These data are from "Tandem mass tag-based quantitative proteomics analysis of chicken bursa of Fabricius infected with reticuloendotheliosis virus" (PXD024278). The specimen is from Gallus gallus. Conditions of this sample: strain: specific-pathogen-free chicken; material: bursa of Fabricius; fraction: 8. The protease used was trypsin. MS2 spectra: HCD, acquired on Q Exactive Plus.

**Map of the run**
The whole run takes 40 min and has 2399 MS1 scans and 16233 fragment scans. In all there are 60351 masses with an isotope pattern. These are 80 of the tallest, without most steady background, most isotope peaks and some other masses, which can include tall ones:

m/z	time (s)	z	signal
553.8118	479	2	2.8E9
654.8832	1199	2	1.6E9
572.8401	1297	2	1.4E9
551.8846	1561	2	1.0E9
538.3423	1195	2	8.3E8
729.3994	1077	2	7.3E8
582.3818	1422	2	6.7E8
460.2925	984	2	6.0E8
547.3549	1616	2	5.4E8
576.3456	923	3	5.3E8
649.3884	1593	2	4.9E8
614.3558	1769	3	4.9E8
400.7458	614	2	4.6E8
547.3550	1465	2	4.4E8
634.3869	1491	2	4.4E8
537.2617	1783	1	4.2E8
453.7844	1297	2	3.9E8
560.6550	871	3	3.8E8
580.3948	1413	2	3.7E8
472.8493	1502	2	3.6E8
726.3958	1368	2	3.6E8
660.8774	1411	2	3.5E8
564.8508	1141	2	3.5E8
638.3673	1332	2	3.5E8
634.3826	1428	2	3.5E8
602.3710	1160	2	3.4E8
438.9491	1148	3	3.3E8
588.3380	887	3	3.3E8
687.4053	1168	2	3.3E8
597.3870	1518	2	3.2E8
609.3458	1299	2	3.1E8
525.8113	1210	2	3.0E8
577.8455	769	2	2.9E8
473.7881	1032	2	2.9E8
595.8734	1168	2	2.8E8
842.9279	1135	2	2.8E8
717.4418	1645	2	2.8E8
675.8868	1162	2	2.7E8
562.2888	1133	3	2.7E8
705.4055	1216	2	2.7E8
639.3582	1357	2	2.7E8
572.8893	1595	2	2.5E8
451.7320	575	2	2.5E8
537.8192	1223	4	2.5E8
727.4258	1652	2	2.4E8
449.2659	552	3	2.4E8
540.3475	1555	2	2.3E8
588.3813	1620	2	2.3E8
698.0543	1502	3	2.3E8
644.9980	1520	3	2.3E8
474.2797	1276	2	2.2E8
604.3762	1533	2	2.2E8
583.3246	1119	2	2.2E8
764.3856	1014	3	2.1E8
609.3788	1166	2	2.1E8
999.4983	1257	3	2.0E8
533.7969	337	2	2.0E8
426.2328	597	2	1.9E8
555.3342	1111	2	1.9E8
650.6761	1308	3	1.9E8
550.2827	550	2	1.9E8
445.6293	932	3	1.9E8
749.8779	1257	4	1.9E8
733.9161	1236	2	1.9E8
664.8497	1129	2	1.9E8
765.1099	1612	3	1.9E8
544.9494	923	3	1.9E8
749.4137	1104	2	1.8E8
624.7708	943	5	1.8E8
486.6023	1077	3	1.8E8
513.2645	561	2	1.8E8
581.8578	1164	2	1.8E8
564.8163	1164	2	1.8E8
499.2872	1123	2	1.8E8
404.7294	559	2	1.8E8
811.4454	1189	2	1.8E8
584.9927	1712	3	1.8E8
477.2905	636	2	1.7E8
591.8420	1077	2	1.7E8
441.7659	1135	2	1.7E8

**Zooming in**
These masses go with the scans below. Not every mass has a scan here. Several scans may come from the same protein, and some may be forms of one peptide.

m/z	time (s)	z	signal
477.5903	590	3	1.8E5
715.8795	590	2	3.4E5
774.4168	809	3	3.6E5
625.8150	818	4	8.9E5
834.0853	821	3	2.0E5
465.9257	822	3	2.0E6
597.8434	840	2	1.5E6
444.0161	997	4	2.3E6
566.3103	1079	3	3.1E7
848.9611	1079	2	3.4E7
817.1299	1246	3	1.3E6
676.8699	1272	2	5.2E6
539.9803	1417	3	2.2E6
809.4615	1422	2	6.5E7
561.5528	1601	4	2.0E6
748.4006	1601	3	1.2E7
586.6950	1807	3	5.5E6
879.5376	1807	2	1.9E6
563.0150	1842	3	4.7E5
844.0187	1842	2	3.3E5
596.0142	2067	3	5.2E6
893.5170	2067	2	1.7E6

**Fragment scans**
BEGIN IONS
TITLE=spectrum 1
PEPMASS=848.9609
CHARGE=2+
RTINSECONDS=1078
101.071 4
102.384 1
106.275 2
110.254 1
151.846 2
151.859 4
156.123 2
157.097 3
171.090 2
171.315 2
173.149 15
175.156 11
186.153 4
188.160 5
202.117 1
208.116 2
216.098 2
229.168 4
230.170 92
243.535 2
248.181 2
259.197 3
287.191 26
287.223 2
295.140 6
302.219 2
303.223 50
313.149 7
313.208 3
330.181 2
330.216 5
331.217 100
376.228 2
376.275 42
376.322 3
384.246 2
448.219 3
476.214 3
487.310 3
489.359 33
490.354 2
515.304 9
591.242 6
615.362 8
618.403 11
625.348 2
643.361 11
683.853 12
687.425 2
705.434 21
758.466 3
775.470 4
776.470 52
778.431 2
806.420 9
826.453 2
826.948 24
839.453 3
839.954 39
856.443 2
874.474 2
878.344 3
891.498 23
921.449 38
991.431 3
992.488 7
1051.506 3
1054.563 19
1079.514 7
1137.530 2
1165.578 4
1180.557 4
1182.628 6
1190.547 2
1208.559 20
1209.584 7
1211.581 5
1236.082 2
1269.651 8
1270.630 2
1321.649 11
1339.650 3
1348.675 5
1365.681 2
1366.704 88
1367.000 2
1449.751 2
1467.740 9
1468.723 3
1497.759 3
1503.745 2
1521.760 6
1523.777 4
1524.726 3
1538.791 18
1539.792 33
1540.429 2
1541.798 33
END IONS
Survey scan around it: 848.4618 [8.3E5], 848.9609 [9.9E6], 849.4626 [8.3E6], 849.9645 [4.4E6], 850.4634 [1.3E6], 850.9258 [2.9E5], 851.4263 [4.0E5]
ID: [TMT6plex]-TPSQYDASELK[TMT6plex]
Reliability: 99%
Source protein: Annexin A2 (ANXA2, P17785)
Fragment annotation: 331.217 [b1] | 230.170 [whole tag] | 1366.704 [y10] | 776.470 [y5] | 303.223 [a1] | 376.275 [y1] | 839.954 [p-H2O++] | 921.449 [b6] | 489.359 [y2] | 891.498 [y6] | 705.434 [y4] | 1208.559 [b9] | 1054.563 [y7] | 683.853 [y10++] | 618.403 [y3] | 643.361 [b4] | 1321.649 [b10] | 515.304 [b3] | 806.420 [b5] | 615.362 [a4] | 1269.651 [y9] | 313.149 [int. PSQ] | 1079.514 [b8] | 992.488 [b7] | 1182.628 [y8] | 591.242 [int. PSQYD] | 295.140 [int. PSQ-H2O] | 101.071 [immonium Q] | 476.214 [int. PSQY] | 487.310 [a3] | 758.466 [y5-H2O] | 1190.547 [b9-H2O] | 625.348 [b4-H2O] | 216.098 [int. SQ] | 778.431 [a5] | 874.474 [y6-NH3] | 687.425 [y4-H2O]

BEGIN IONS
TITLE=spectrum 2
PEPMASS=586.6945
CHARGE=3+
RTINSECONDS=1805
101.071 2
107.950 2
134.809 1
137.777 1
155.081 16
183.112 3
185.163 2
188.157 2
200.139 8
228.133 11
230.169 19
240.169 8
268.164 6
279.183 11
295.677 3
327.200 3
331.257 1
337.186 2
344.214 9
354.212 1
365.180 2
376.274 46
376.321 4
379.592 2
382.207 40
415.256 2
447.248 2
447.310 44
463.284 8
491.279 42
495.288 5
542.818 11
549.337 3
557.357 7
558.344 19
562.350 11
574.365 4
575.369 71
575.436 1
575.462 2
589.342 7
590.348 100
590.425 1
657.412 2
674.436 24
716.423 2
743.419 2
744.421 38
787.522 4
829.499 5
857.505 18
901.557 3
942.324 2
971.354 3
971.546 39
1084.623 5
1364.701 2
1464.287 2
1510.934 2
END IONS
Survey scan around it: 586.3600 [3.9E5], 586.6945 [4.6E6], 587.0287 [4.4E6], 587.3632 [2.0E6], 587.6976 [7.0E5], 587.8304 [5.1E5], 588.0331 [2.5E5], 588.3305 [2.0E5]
ID: [TMT6plex]-NFVPGINLVQAK[TMT6plex]
Reliability: 99%
Source protein: Large ribosomal subunit protein bL12m (MRPL12, A0A8V1ALS2)
Fragment annotation: 590.348 [b3] | 575.369 [y3] | 376.274 [y1] | 447.310 [y2] | 491.279 [b2] | 382.207 [int. PGIN] | 971.546 [b7] | 744.421 [b5] | 674.436 [y4] | 230.169 [whole tag] | 558.344 [y3-NH3] | 857.505 [b6] | 155.081 [int. PG] | 228.133 [int. IN] | 562.350 [a3] | 344.214 [b1] | 463.284 [a2] | 200.139 [int. IN-CO] | 557.357 [y3-H2O] | 268.164 [int. PGI] | 495.288 [int. PGINL] | 1084.623 [b8] | 787.522 [y5] | 327.200 [int. NLV] | 901.557 [y6] | 657.412 [y4-NH3] | 716.423 [a5] | 101.071 [immonium Q]

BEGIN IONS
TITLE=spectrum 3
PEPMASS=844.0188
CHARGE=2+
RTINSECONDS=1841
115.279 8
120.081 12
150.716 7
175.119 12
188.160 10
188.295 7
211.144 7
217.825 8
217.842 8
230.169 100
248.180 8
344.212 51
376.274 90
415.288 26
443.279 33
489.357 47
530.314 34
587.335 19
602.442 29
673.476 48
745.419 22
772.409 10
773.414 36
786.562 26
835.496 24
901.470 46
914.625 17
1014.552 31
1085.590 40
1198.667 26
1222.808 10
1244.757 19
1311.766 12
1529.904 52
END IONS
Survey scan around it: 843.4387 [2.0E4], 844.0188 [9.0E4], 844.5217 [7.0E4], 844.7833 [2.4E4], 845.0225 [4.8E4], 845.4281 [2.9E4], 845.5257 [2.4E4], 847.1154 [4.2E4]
ID: [TMT6plex]-NVSGWQIAIIK[TMT6plex]
Reliability: 99%
Source protein: Protein-glutamine gamma-glutamyltransferase 4 (RCJMB04_12c19, Q5ZK99)
Fragment annotation: 230.169 [whole tag] | 376.274 [y1] | 344.212 [b1] | 673.476 [y4] | 489.357 [y2] | 901.470 [b6] | 1085.590 [b8] | 773.414 [b5] | 530.314 [b3] | 443.279 [b2] | 1014.552 [b7] | 602.442 [y3] | 786.562 [y5] | 415.288 [a2] | 1198.667 [b9] | 835.496 [p-NH3++] | 745.419 [a5] | 1244.757 [y9] | 587.335 [b4] | 914.625 [y6] | 1311.766 [b10]

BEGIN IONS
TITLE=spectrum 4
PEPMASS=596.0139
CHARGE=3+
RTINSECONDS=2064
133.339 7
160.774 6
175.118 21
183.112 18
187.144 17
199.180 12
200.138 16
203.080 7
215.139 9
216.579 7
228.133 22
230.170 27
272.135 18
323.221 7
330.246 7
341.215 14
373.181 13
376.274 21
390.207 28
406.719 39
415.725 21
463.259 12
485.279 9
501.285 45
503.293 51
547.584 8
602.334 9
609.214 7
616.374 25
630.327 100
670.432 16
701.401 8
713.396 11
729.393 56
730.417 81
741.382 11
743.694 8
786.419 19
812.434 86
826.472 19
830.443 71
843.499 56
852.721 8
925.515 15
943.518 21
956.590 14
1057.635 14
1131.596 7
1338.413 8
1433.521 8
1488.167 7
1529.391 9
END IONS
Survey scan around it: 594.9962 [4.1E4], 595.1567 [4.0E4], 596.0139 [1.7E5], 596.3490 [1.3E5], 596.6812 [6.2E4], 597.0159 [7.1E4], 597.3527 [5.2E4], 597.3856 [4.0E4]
ID: [TMT6plex]-GVDEVTIINILTNR
Reliability: 99%
Source protein: Annexin A2 (ANXA2, P17785)
Fragment annotation: 630.327 [b4] | 812.434 [b6-H2O] | 730.417 [y6] | 830.443 [b6] | 729.393 [b5] | 843.499 [y7] | 503.293 [y4] | 501.285 [b3] | 390.207 [y3] | 230.170 [whole tag] | 616.374 [y5] | 228.133 [int. IN] | 175.118 [y1] | 943.518 [b7] | 826.472 [y7-NH3] | 272.135 [y2-NH3] | 187.144 [int. TI-CO] | 200.138 [int. IN-CO] | 925.515 [b7-H2O] | 341.215 [int. IIN] | 956.590 [y8] | 1057.635 [y9] | 373.181 [y3-NH3] | 713.396 [y6-NH3] | 215.139 [int. TI] | 602.334 [a4] | 485.279 [y4-H2O] | 701.401 [a5]

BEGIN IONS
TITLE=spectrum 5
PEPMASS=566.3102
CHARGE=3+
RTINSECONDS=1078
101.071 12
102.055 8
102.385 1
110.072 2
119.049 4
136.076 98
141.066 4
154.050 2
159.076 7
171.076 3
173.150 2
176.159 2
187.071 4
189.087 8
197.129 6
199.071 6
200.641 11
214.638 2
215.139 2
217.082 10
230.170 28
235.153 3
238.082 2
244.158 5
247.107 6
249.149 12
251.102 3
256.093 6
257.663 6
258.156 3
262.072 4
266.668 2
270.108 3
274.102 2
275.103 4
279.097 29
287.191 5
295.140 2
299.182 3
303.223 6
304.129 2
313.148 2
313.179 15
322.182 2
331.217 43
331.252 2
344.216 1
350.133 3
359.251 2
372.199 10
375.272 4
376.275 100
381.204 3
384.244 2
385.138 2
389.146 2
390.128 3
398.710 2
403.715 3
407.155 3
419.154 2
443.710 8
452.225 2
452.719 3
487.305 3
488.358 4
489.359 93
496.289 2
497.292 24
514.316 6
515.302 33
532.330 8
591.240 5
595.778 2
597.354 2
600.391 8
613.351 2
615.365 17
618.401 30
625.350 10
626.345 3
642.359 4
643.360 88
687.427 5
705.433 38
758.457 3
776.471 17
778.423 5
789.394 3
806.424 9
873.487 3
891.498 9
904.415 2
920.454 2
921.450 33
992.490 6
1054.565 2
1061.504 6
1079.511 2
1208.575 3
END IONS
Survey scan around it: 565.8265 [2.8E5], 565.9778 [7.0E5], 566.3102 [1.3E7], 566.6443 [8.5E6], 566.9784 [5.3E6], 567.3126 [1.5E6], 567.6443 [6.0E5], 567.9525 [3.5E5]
Same neutral mass as scan 1, at another charge and at about the same time. Recurring here: that scan's b8, y1, y2, y3, y4, y5, y6 and y7.
ID: [TMT6plex]-TPSQYDASELK[TMT6plex]
Reliability: 99%
Source protein: Annexin A2 (ANXA2, P17785)
Fragment annotation: 376.275 [y1] | 136.076 [immonium Y] | 489.359 [y2] | 643.360 [b4] | 331.217 [b1] | 705.433 [y4] | 515.302 [b3] | 921.450 [b6] | 618.401 [y3] | 279.097 [int. YD] | 230.170 [whole tag] | 497.292 [b3-H2O] | 776.471 [y5] | 615.365 [a4] | 101.071 [immonium Q] | 625.350 [b4-H2O] | 217.082 [int. SE] | 891.498 [y6] | 806.424 [b5] | 600.391 [y3-H2O] | 189.087 [int. SE-CO] | 102.055 [immonium E] | 159.076 [int. AS] | 256.093 [int. DAS-H2O] | 199.071 [int. SE-H2O] | 992.490 [b7] | 303.223 [a1] | 1061.504 [b8-H2O] | 591.240 [int. PSQYD] | 687.427 [y4-H2O] | 778.423 [a5] | 187.071 [int. DA] | 141.066 [int. AS-H2O] | 487.305 [a3] | 251.102 [int. YD-CO] | 407.155 [int. QYD] | 350.133 [int. YDA] | 873.487 [y6-H2O] | 789.394 [b5-NH3] | 758.457 [y5-H2O] | 1079.511 [b8] | 904.415 [b6-NH3] | 313.148 [int. PSQ] | 295.140 [int. PSQ-H2O] | 359.251 [y1-NH3] | 1054.565 [y7] | 274.102 [int. DAS] | 344.216 [y4-H2O++]

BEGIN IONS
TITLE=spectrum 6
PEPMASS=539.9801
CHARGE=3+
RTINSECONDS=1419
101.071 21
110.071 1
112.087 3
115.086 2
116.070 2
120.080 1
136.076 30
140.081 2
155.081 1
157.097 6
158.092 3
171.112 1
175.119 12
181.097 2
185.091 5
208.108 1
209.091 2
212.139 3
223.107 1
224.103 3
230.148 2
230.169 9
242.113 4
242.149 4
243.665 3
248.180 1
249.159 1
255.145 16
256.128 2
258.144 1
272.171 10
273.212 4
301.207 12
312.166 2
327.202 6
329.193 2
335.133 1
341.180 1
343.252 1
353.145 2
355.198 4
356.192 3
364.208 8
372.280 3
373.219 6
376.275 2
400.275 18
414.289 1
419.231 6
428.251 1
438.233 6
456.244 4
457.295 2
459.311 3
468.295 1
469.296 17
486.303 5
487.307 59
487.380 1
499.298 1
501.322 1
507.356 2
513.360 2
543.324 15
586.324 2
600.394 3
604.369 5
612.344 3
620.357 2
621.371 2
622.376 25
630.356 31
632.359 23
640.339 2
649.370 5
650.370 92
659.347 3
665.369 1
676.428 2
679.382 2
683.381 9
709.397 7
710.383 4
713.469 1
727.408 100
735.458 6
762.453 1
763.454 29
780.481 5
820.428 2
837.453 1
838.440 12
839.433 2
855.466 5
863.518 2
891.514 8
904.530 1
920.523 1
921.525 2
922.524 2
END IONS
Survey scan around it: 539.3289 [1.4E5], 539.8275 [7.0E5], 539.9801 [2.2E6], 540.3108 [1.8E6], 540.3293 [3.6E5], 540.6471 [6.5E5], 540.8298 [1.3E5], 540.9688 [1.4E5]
ID: [TMT6plex]-AVSYLQPSGLTPR
Reliability: 90%
Source protein: Protein-glutamine gamma-glutamyltransferase 4 (RCJMB04_12c19, Q5ZK99)
Fragment annotation: 727.408 [y7] | 650.370 [b4] | 487.307 [b3] | 630.356 [y6] | 136.076 [immonium Y] | 763.454 [b5] | 622.376 [a4] | 632.359 [b4-H2O] | 101.071 [immonium Q] | 400.275 [b2] | 469.296 [b3-H2O] | 255.145 [y2-NH3] | 543.324 [y5] | 175.119 [y1] | 301.207 [b1] | 838.440 [y8-NH3] | 272.171 [y2] | 230.169 [whole tag] | 364.208 [y7++] | 891.514 [b6] | 709.397 [y7-H2O] | 735.458 [a5] | 157.097 [int. PS-CO] | 419.231 [y8-H2O++] | 373.219 [y3] | 855.466 [y8] | 185.091 [int. PS] | 486.303 [y4] | 710.383 [y7-NH3] | 273.212 [a1] | 242.113 [int. PSG] | 355.198 [y7-H2O++] | 456.244 [int. PSGLT] | 242.149 [int. LQ] | 372.280 [a2] | 459.311 [a3] | 224.103 [int. PSG-H2O] | 356.192 [y3-NH3] | 158.092 [y1-NH3] | 112.087 [immonium R-NH3] | 612.344 [y6-H2O] | 863.518 [a6] | 837.453 [y8-H2O] | 171.112 [int. GL] | 258.144 [int. SGL] | 468.295 [y4-H2O]

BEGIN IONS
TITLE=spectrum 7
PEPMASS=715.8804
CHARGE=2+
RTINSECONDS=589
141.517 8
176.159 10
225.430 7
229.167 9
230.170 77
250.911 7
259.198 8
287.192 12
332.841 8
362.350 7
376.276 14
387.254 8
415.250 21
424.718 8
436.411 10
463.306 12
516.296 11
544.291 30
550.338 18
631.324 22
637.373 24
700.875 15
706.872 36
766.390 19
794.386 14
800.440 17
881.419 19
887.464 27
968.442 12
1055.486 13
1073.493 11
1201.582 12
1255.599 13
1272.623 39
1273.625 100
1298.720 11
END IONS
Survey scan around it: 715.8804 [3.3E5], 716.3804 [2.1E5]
ID: [TMT6plex]-GQESYSSSK[TMT6plex]
Reliability: 99%
Source protein: 3-keto-steroid reductase/17-beta-hydroxysteroid dehydrogenase 7 (HSD17B7, A0A1D5PWW3)
Fragment annotation: 230.170 [whole tag] | 706.872 [p-H2O++] | 544.291 [b3] | 887.464 [y6] | 637.373 [y4] | 631.324 [b4] | 415.250 [b2] | 881.419 [b6] | 766.390 [a5] | 550.338 [y3] | 800.440 [y5] | 794.386 [b5] | 376.276 [y1] | 1055.486 [b8] | 463.306 [y2] | 287.192 [b1] | 968.442 [b7] | 516.296 [a3] | 259.198 [a1] | 387.254 [a2]

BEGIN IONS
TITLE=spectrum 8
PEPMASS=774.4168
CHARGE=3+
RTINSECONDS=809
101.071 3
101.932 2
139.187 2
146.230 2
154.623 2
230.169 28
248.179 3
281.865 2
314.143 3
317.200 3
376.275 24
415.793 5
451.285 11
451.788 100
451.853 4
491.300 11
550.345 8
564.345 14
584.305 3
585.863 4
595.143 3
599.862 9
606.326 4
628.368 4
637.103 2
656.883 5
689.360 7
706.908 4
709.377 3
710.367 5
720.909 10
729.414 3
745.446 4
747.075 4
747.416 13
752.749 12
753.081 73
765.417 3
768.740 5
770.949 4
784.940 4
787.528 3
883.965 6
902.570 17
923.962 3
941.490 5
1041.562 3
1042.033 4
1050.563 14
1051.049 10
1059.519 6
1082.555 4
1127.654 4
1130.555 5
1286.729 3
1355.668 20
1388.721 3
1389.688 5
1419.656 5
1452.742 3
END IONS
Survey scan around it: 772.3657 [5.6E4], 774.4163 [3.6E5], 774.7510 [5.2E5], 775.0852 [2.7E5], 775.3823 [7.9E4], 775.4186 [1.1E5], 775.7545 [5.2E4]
ID: [TMT6plex]-SIK[TMT6plex]DPQAGGQQM[Oxidation]DDK[TMT6plex]
Reliability: 99%
Source protein: Inverted formin 2 (INF2, A0A8V0Z7F3)
Fragment annotation: 451.788 [b4++] | 753.081 [p-CH4SO+++] | 230.169 [whole tag] | 376.275 [y1] | 1355.668 [y11-CH4SO] | 902.570 [b4] | 564.345 [b6++] | 491.300 [y2] | 720.909 [b10++] | 599.862 [b7++] | 689.360 [y4-CH4SO] | 1059.519 [y8-CH4SO] | 1419.656 [y11] | 1130.555 [y9-CH4SO] | 768.740 [p-NH3+++] | 656.883 [b9++] | 628.368 [b8++] | 606.326 [y3] | 784.940 [b11++] | 101.071 [immonium Q] | 317.200 [b1] | 314.143 [int. GQQ]

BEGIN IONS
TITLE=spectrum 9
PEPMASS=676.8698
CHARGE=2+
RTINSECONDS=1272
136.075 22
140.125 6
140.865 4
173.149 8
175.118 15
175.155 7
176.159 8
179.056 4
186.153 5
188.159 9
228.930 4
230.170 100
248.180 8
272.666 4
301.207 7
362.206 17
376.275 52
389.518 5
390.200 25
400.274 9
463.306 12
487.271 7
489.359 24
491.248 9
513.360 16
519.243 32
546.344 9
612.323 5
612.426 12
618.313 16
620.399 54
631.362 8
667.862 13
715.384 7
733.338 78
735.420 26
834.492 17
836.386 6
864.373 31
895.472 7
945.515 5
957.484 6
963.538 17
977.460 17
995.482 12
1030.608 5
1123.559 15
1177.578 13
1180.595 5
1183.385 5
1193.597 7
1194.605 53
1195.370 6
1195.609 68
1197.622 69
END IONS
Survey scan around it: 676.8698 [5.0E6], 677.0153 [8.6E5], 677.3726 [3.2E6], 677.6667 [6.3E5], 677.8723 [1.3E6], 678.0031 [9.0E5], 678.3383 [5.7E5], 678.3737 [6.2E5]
ID: [TMT6plex]-C[Carbamidomethyl]EVDMLK[TMT6plex]
Reliability: 99%
Source protein: Annexin A2 (ANXA2, P17785)
Fragment annotation: 230.170 [whole tag] | 733.338 [b4] | 620.399 [y3] | 376.275 [y1] | 519.243 [b2] | 864.373 [b5] | 735.420 [y4] | 390.200 [b1] | 489.359 [y2] | 362.206 [a1] | 834.492 [y5] | 977.460 [b6] | 963.538 [y6] | 618.313 [b3] | 667.862 [p-H2O++] | 491.248 [a2] | 836.386 [a5]

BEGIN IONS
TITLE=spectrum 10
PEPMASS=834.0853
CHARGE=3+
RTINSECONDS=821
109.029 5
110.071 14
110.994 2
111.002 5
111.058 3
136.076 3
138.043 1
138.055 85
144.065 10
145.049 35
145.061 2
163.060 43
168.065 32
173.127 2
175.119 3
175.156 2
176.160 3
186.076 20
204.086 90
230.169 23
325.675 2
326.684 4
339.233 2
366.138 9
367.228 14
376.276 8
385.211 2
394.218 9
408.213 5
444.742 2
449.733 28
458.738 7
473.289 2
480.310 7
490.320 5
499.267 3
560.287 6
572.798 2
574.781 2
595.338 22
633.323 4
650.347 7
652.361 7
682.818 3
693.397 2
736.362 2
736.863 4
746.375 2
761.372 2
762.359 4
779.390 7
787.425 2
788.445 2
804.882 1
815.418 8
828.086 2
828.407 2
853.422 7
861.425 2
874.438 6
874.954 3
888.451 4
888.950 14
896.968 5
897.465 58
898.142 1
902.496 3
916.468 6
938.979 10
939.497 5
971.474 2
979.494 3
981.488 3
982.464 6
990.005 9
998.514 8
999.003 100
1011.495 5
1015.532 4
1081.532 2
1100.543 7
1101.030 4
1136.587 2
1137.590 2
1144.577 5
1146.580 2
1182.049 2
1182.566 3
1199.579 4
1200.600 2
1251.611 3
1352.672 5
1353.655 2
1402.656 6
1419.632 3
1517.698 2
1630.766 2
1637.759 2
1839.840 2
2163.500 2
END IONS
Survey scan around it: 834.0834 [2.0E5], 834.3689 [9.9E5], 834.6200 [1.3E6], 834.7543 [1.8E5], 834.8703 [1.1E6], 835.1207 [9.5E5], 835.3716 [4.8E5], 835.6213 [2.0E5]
ID: [TMT6plex]-SQN[Deamidated]SVQHHTDAYNTSNLVVR
Reliability: 65%
Other contenders: [TMT6plex]-SQ[Deamidated]NSVQHHTDAYNTSNLVVR (confidence 10%); anything else (confidence 25%)
Source protein: Protein-glutamine gamma-glutamyltransferase 4 (RCJMB04_12c19, Q5ZK99), if the peptide is right
Fragment annotation, taking the likeliest candidate: 230.169 [whole tag] | 110.071 [immonium H] | 874.438 [b6] | 560.287 [b3] | 1352.672 [y12] | 1011.495 [b7] | 736.863 [y13-NH3++] | 175.119 [y1] | 1251.611 [y11] | 682.818 [b10++] | 902.496 [y8] | 136.076 [immonium Y] | 788.445 [y7] | 736.362 [y13-H2O++] | 1137.590 [y10 13C] | 828.407 [p-NH3+++] | 746.375 [b5] | 828.086 [p-H2O+++] | 574.781 [b8++] | 1136.587 [y10] | 804.882 [y14-H2O++]

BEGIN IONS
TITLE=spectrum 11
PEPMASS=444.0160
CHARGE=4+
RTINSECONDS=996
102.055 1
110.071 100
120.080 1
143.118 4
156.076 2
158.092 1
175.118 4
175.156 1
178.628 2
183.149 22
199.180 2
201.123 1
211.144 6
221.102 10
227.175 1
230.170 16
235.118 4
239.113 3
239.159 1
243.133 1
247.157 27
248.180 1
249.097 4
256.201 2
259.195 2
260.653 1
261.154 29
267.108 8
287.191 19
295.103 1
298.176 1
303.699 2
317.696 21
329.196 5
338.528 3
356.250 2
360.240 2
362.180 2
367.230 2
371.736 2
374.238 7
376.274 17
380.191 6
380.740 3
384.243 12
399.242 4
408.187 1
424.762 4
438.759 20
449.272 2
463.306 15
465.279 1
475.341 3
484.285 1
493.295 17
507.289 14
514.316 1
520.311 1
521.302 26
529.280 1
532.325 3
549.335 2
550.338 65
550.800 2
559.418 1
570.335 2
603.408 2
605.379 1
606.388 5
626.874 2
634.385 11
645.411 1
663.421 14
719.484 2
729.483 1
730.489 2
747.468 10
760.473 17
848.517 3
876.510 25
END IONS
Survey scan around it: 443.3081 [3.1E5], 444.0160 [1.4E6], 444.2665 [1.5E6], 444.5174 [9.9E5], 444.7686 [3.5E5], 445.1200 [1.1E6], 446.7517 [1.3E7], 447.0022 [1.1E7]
ID: [TMT6plex]-GPHLLEHPLSSK[TMT6plex]
Reliability: 99%
Source protein: Fidgetin-like protein 1 (FIGNL1, A0A8V0X8J6)
Fragment annotation: 110.071 [immonium H] | 550.338 [y3] | 261.154 [b3++] | 521.302 [b3] | 876.510 [b6] | 183.149 [int. PL-CO] | 317.696 [b4++] | 438.759 [b6++] | 287.191 [b1] | 760.473 [y5] | 376.274 [y1] | 230.170 [whole tag] | 463.306 [y2] | 507.289 [b7++] | 663.421 [y4] | 384.243 [b2] | 634.385 [b4] | 747.468 [b5] | 267.108 [int. EH] | 374.238 [b5++] | 211.144 [int. PL] | 380.191 [int. LEH] | 606.388 [a4] | 249.097 [int. EH-H2O] | 235.118 [int. PH] | 848.517 [a6] | 380.740 [y5++] | 239.113 [int. EH-CO] | 338.528 [b7+++] | 532.325 [y3-H2O] | 199.180 [int. LL-CO] | 362.180 [int. LEH-H2O] | 570.335 [y8++] | 449.272 [y6++] | 356.250 [a2] | 371.736 [y5-H2O++] | 626.874 [y9++] | 259.195 [a1] | 645.411 [y4-H2O] | 227.175 [int. LL] | 298.176 [int. PLS] | 102.055 [immonium E] | 201.123 [int. LS] | 243.133 [int. LE]

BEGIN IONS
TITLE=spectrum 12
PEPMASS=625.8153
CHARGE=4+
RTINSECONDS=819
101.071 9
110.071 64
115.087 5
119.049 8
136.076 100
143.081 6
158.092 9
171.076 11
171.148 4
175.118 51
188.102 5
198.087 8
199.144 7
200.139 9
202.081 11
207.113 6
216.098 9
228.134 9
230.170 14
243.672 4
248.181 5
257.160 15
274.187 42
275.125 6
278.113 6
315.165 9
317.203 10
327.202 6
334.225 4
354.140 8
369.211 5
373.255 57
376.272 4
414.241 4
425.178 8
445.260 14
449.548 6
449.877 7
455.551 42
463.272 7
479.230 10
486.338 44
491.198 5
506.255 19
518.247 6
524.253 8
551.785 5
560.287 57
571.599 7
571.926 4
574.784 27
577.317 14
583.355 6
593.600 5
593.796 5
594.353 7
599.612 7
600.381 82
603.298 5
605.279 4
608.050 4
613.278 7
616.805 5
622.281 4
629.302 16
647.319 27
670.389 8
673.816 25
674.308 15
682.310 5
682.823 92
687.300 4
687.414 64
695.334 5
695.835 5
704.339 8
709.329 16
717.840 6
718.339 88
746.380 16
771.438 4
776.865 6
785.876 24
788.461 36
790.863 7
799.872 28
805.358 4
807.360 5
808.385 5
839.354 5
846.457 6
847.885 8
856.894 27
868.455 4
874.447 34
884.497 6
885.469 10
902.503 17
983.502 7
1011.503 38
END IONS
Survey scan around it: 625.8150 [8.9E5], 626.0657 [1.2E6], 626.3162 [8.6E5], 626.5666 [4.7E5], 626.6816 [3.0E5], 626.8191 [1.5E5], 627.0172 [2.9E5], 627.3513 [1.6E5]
ID: [TMT6plex]-SQN[Deamidated]SVQHHTDAYNTSNLVVR
Reliability: 99%
Source protein: Protein-glutamine gamma-glutamyltransferase 4 (RCJMB04_12c19, Q5ZK99)
Fragment annotation: 136.076 [immonium Y] | 682.823 [b10++] | 718.339 [b11++] | 600.381 [y5] | 687.414 [y6] | 110.071 [immonium H] | 560.287 [b3] | 373.255 [y3] | 175.118 [y1] | 486.338 [y4] | 274.187 [y2] | 455.551 [b10+++] | 1011.503 [b7] | 788.461 [y7] | 874.447 [b6] | 799.872 [b12++] | 574.784 [b8++] | 647.319 [b4] | 856.894 [b13++] | 673.816 [b10-H2O++] | 506.255 [b7++] | 902.503 [y8] | 709.329 [b11-H2O++] | 746.380 [b5] | 629.302 [b4-H2O] | 674.308 [b10-NH3++] | 257.160 [y2-NH3] | 445.260 [b2] | 230.170 [whole tag] | 202.081 [int. SN] | 885.469 [y8-NH3] | 317.203 [b1] | 479.230 [b11+++] | 216.098 [int. NT] | 101.071 [immonium Q] | 200.139 [int. VQ-CO] | 315.165 [int. SVQ] | 158.092 [y1-NH3] | 228.134 [int. VQ] | 354.140 [int. HTD] | 198.087 [int. NT-H2O] | 425.178 [int. HTDA] | 670.389 [y6-NH3] | 847.885 [b13-H2O++] | 983.502 [a7] | 571.599 [b13+++] | 199.144 [int. VV] | 790.863 [b12-H2O++] | 583.355 [y5-NH3] | 278.113 [int. YN] | 327.202 [int. NLV] | 884.497 [y8-H2O] | 275.125 [int. HH] | 188.102 [int. NT-CO] | 491.198 [int. HHTD] | 771.438 [y7-NH3] | 171.148 [int. VV-CO] | 243.672 [y4++] | 605.279 [b14+++]

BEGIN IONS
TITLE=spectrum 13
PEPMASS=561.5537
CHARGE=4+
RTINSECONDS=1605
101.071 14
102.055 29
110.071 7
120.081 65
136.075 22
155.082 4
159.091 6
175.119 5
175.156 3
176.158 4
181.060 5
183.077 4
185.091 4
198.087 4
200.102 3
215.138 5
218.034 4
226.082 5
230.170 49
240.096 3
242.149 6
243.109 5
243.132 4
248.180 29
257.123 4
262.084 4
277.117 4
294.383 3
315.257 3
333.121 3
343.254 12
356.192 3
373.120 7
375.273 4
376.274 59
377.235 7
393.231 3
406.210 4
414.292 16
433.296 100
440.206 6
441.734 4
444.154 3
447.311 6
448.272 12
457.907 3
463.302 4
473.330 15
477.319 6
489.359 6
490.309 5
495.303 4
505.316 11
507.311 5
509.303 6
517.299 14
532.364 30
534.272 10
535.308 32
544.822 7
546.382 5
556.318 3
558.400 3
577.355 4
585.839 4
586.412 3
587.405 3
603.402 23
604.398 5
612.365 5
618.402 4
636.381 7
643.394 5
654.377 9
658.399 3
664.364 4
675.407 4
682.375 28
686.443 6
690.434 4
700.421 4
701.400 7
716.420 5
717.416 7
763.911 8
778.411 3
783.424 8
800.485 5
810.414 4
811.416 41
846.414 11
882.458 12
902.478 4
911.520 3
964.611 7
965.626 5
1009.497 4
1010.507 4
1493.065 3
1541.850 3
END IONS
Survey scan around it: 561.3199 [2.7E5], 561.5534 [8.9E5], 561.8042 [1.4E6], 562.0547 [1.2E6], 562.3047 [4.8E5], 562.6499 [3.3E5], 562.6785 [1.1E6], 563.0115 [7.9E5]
ID: [TMT6plex]-FASFEAQGALQNM[Oxidation]AVGK[TMT6plex]
Reliability: 99%
Source protein: MHC class II antigen alpha (B-LA, E9M255)
Fragment annotation: 433.296 [y2] | 120.081 [immonium F] | 376.274 [y1] | 230.170 [whole tag] | 811.416 [b5] | 535.308 [b3] | 532.364 [y3] | 102.055 [immonium E] | 682.375 [b4] | 603.402 [y4] | 517.299 [b3-H2O] | 101.071 [immonium Q] | 448.272 [b2] | 882.458 [b6] | 654.377 [a4] | 783.424 [a5] | 377.235 [b1] | 242.149 [int. LQ] | 800.485 [y6-CH4SO] | 507.311 [a3] | 243.109 [int. QN] | 1010.507 [b7] | 664.364 [b4-H2O] | 262.084 [int. NM[Oxidation]] | 277.117 [int. FE] | 257.123 [int. AQG] | 333.121 [int. NM[Oxidation]A] | 200.102 [int. AQ] | 356.192 [int. LQN]

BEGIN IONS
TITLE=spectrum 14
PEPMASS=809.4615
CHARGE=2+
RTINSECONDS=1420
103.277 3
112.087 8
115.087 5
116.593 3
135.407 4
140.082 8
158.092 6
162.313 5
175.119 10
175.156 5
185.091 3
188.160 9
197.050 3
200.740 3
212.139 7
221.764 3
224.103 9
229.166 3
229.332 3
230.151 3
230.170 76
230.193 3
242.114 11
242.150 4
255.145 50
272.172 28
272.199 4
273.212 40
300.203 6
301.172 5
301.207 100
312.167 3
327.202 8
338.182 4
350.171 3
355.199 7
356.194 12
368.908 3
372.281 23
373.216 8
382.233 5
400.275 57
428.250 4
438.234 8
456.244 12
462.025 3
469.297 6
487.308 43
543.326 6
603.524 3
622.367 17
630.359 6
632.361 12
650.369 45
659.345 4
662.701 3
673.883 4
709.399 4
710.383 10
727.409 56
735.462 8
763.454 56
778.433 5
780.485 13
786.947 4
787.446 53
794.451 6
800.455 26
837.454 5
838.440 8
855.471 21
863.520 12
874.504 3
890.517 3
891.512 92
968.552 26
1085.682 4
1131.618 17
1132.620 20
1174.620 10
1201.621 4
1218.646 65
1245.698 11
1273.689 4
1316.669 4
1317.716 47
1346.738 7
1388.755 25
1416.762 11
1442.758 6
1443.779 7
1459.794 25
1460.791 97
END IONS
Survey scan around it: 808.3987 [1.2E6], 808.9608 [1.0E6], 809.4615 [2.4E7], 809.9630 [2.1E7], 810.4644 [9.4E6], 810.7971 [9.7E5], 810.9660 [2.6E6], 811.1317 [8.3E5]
Same neutral mass as scan 6, in a different charge state and at about the same time. Recurring here: scan 6's b6, y1, y2, y3, y5, y6, y7 and y8.
ID: [TMT6plex]-AVSYLQPSGLTPR
Reliability: 99%
Source protein: Protein-glutamine gamma-glutamyltransferase 4 (RCJMB04_12c19, Q5ZK99)
Fragment annotation: 301.207 [b1] | 891.512 [b6] | 230.170 [whole tag] | 1218.646 [y11] | 400.275 [b2] | 763.454 [b5] | 727.409 [y7] | 255.145 [y2-NH3] | 1317.716 [y12] | 650.369 [b4] | 487.308 [b3] | 273.212 [a1] | 272.172 [y2] | 968.552 [y9] | 800.455 [p-H2O++] | 372.281 [a2] | 855.471 [y8] | 1132.620 [b9] | 1131.618 [y10] | 456.244 [int. PSGLT] | 356.194 [y3-NH3] | 863.520 [a6] | 632.361 [b4-H2O] | 242.114 [int. PSG] | 1245.698 [b10] | 175.119 [y1] | 710.383 [y7-NH3] | 224.103 [int. PSG-H2O] | 373.216 [y3] | 112.087 [immonium R-NH3] | 838.440 [y8-NH3] | 735.462 [a5] | 355.199 [y7-H2O++] | 1346.738 [b11] | 158.092 [y1-NH3] | 469.297 [b3-H2O] | 630.359 [y6] | 543.326 [y5] | 837.454 [y8-H2O] | 242.150 [int. LQ] | 709.399 [y7-H2O] | 1201.621 [y11-NH3] | 185.091 [int. PS] | 350.171 [int. VSY]

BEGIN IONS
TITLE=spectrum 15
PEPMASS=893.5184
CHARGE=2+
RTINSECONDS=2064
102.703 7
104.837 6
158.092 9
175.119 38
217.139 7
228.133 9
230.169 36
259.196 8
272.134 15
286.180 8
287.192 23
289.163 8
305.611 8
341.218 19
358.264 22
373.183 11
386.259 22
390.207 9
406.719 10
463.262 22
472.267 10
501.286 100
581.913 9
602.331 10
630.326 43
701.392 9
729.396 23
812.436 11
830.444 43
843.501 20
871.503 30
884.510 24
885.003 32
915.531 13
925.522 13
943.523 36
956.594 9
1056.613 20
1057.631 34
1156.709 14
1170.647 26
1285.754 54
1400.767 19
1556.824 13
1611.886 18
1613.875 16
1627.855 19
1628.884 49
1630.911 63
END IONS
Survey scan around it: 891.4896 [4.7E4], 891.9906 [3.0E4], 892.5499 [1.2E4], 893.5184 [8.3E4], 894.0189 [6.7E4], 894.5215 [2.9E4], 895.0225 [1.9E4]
The same neutral mass as scan 4, in a different charge state and at about the same time. Recurring here: scan 4's b5, b6, b7, y1, y3, y7, y8 and y9.
ID: [TMT6plex]-GVDEVTIINILTNR
Reliability: 99%
Source protein: Annexin A2 (ANXA2, P17785)
Fragment annotation: 501.286 [b3] | 1285.754 [y11] | 630.326 [b4] | 830.444 [b6] | 175.119 [y1] | 943.523 [b7] | 230.169 [whole tag] | 1057.631 [y9] | 885.003 [p-NH3++] | 1170.647 [b9] | 884.510 [p-H2O++] | 287.192 [b1] | 729.396 [b5] | 386.259 [b2] | 358.264 [a2] | 1056.613 [b8] | 843.501 [y7] | 341.218 [int. IIN] | 1400.767 [y12] | 1611.886 [b13] | 272.134 [y2-NH3] | 1156.709 [y10] | 915.531 [a7] | 925.522 [b7-H2O] | 812.436 [b6-H2O] | 373.183 [y3-NH3] | 602.331 [a4] | 956.594 [y8] | 158.092 [y1-NH3] | 228.133 [int. IN] | 390.207 [y3] | 289.163 [y2] | 259.196 [a1]

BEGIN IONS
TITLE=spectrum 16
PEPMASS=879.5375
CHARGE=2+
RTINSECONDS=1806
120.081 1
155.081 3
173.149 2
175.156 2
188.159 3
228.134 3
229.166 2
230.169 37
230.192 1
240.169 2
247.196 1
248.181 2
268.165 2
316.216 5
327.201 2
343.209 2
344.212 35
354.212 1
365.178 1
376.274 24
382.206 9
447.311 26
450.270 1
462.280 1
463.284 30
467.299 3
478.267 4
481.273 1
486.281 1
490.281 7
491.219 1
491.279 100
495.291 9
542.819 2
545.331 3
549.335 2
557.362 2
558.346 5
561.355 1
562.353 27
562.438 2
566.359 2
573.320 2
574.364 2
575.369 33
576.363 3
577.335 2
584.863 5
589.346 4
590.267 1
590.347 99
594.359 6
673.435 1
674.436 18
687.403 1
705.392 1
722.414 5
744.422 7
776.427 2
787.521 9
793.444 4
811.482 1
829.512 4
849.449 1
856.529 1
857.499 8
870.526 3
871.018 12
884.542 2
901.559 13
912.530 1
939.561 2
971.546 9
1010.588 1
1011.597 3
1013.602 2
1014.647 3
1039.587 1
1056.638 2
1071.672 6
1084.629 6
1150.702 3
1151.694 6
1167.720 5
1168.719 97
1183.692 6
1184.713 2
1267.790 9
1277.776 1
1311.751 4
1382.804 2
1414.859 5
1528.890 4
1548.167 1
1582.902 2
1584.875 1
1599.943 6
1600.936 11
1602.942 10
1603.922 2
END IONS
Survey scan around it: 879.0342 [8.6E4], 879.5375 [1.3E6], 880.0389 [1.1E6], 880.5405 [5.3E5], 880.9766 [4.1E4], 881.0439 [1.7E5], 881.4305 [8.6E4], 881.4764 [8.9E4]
The same neutral mass as scan 2, at another charge and at about the same time. The peaks in common include scan 2's b7, b8, y1, y2, y3, y4, y5 and y6.
ID: [TMT6plex]-NFVPGINLVQAK[TMT6plex]
Reliability: 99%
Source protein: Large ribosomal subunit protein bL12m (MRPL12, A0A8V1ALS2)
Fragment annotation: 491.279 [b2] | 590.347 [b3] | 1168.719 [y9] | 230.169 [whole tag] | 344.212 [b1] | 575.369 [y3] | 463.284 [a2] | 562.353 [a3] | 447.311 [y2] | 376.274 [y1] | 674.436 [y4] | 901.559 [y6] | 871.018 [p-NH3++] | 971.546 [b7] | 382.206 [int. PGIN] | 495.291 [int. PGINL] | 1267.790 [y10] | 787.521 [y5] | 857.499 [b6] | 744.422 [b5] | 1183.692 [b9] | 1071.672 [y8] | 1084.629 [b8] | 1151.694 [y9-NH3] | 594.359 [int. PGINLV] | 316.216 [a1] | 558.346 [y3-NH3] | 584.863 [y9++] | 1414.859 [y11] | 1311.751 [b10] | 829.512 [a6] | 870.526 [p-H2O++] | 228.134 [int. IN] | 155.081 [int. PG] | 1014.647 [y7] | 327.201 [int. NLV] | 573.320 [b3-NH3] | 1382.804 [b11] | 557.362 [y3-H2O] | 268.165 [int. PGI] | 1056.638 [a8] | 884.542 [y6-NH3] | 687.403 [b4] | 120.081 [immonium F]

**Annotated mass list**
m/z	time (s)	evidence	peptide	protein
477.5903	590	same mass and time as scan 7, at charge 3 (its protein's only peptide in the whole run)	[TMT6plex]-GQESYSSSK[TMT6plex]	HSD17B7 (rests on one peptide)
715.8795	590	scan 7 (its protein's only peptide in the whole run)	[TMT6plex]-GQESYSSSK[TMT6plex]	HSD17B7 (rests on one peptide)
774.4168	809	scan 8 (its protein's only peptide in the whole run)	[TMT6plex]-SIK[TMT6plex]DPQAGGQQM[Oxidation]DDK[TMT6plex]	INF2 (rests on one peptide)
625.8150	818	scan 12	[TMT6plex]-SQN[Deamidated]SVQHHTDAYNTSNLVVR	Protein-glutamine gamma-glutamyltransferase 4 (Q5ZK99)
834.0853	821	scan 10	[TMT6plex]-SQN[Deamidated]SVQHHTDAYNTSNLVVR (uncertain)	Protein-glutamine gamma-glutamyltransferase 4 (Q5ZK99), if the peptide is right
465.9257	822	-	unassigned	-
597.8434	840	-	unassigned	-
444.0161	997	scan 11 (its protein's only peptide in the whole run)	[TMT6plex]-GPHLLEHPLSSK[TMT6plex]	FIGNL1 (rests on one peptide)
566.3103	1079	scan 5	[TMT6plex]-TPSQYDASELK[TMT6plex]	ANXA2
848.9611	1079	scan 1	[TMT6plex]-TPSQYDASELK[TMT6plex]	ANXA2
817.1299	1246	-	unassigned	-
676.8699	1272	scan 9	[TMT6plex]-C[Carbamidomethyl]EVDMLK[TMT6plex]	ANXA2
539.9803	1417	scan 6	[TMT6plex]-AVSYLQPSGLTPR	Protein-glutamine gamma-glutamyltransferase 4 (Q5ZK99)
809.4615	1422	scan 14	[TMT6plex]-AVSYLQPSGLTPR	Protein-glutamine gamma-glutamyltransferase 4 (Q5ZK99)
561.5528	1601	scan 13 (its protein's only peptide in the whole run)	[TMT6plex]-FASFEAQGALQNM[Oxidation]AVGK[TMT6plex]	B-LA (rests on one peptide)
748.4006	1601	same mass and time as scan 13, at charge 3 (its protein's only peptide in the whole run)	[TMT6plex]-FASFEAQGALQNM[Oxidation]AVGK[TMT6plex]	B-LA (rests on one peptide)
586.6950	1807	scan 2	[TMT6plex]-NFVPGINLVQAK[TMT6plex]	MRPL12
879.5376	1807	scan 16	[TMT6plex]-NFVPGINLVQAK[TMT6plex]	MRPL12
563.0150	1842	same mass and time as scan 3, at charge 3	[TMT6plex]-NVSGWQIAIIK[TMT6plex]	Protein-glutamine gamma-glutamyltransferase 4 (Q5ZK99)
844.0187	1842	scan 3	[TMT6plex]-NVSGWQIAIIK[TMT6plex]	Protein-glutamine gamma-glutamyltransferase 4 (Q5ZK99)
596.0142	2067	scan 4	[TMT6plex]-GVDEVTIINILTNR	ANXA2
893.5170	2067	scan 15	[TMT6plex]-GVDEVTIINILTNR	ANXA2

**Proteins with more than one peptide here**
- Scans 1, 4, 5, 9 and 15: 3 peptides of Annexin A2 (ANXA2, P17785). These scans cover residues 50-63, 105-115 and 296-302 of its 339 residues.
- Scans 3, 6, 12 and 14: 3 peptides of Protein-glutamine gamma-glutamyltransferase 4 (RCJMB04_12c19, Q5ZK99). These scans cover residues 17-36, 84-94 and 453-465 of its 709 residues. Scan 10 may belong here too.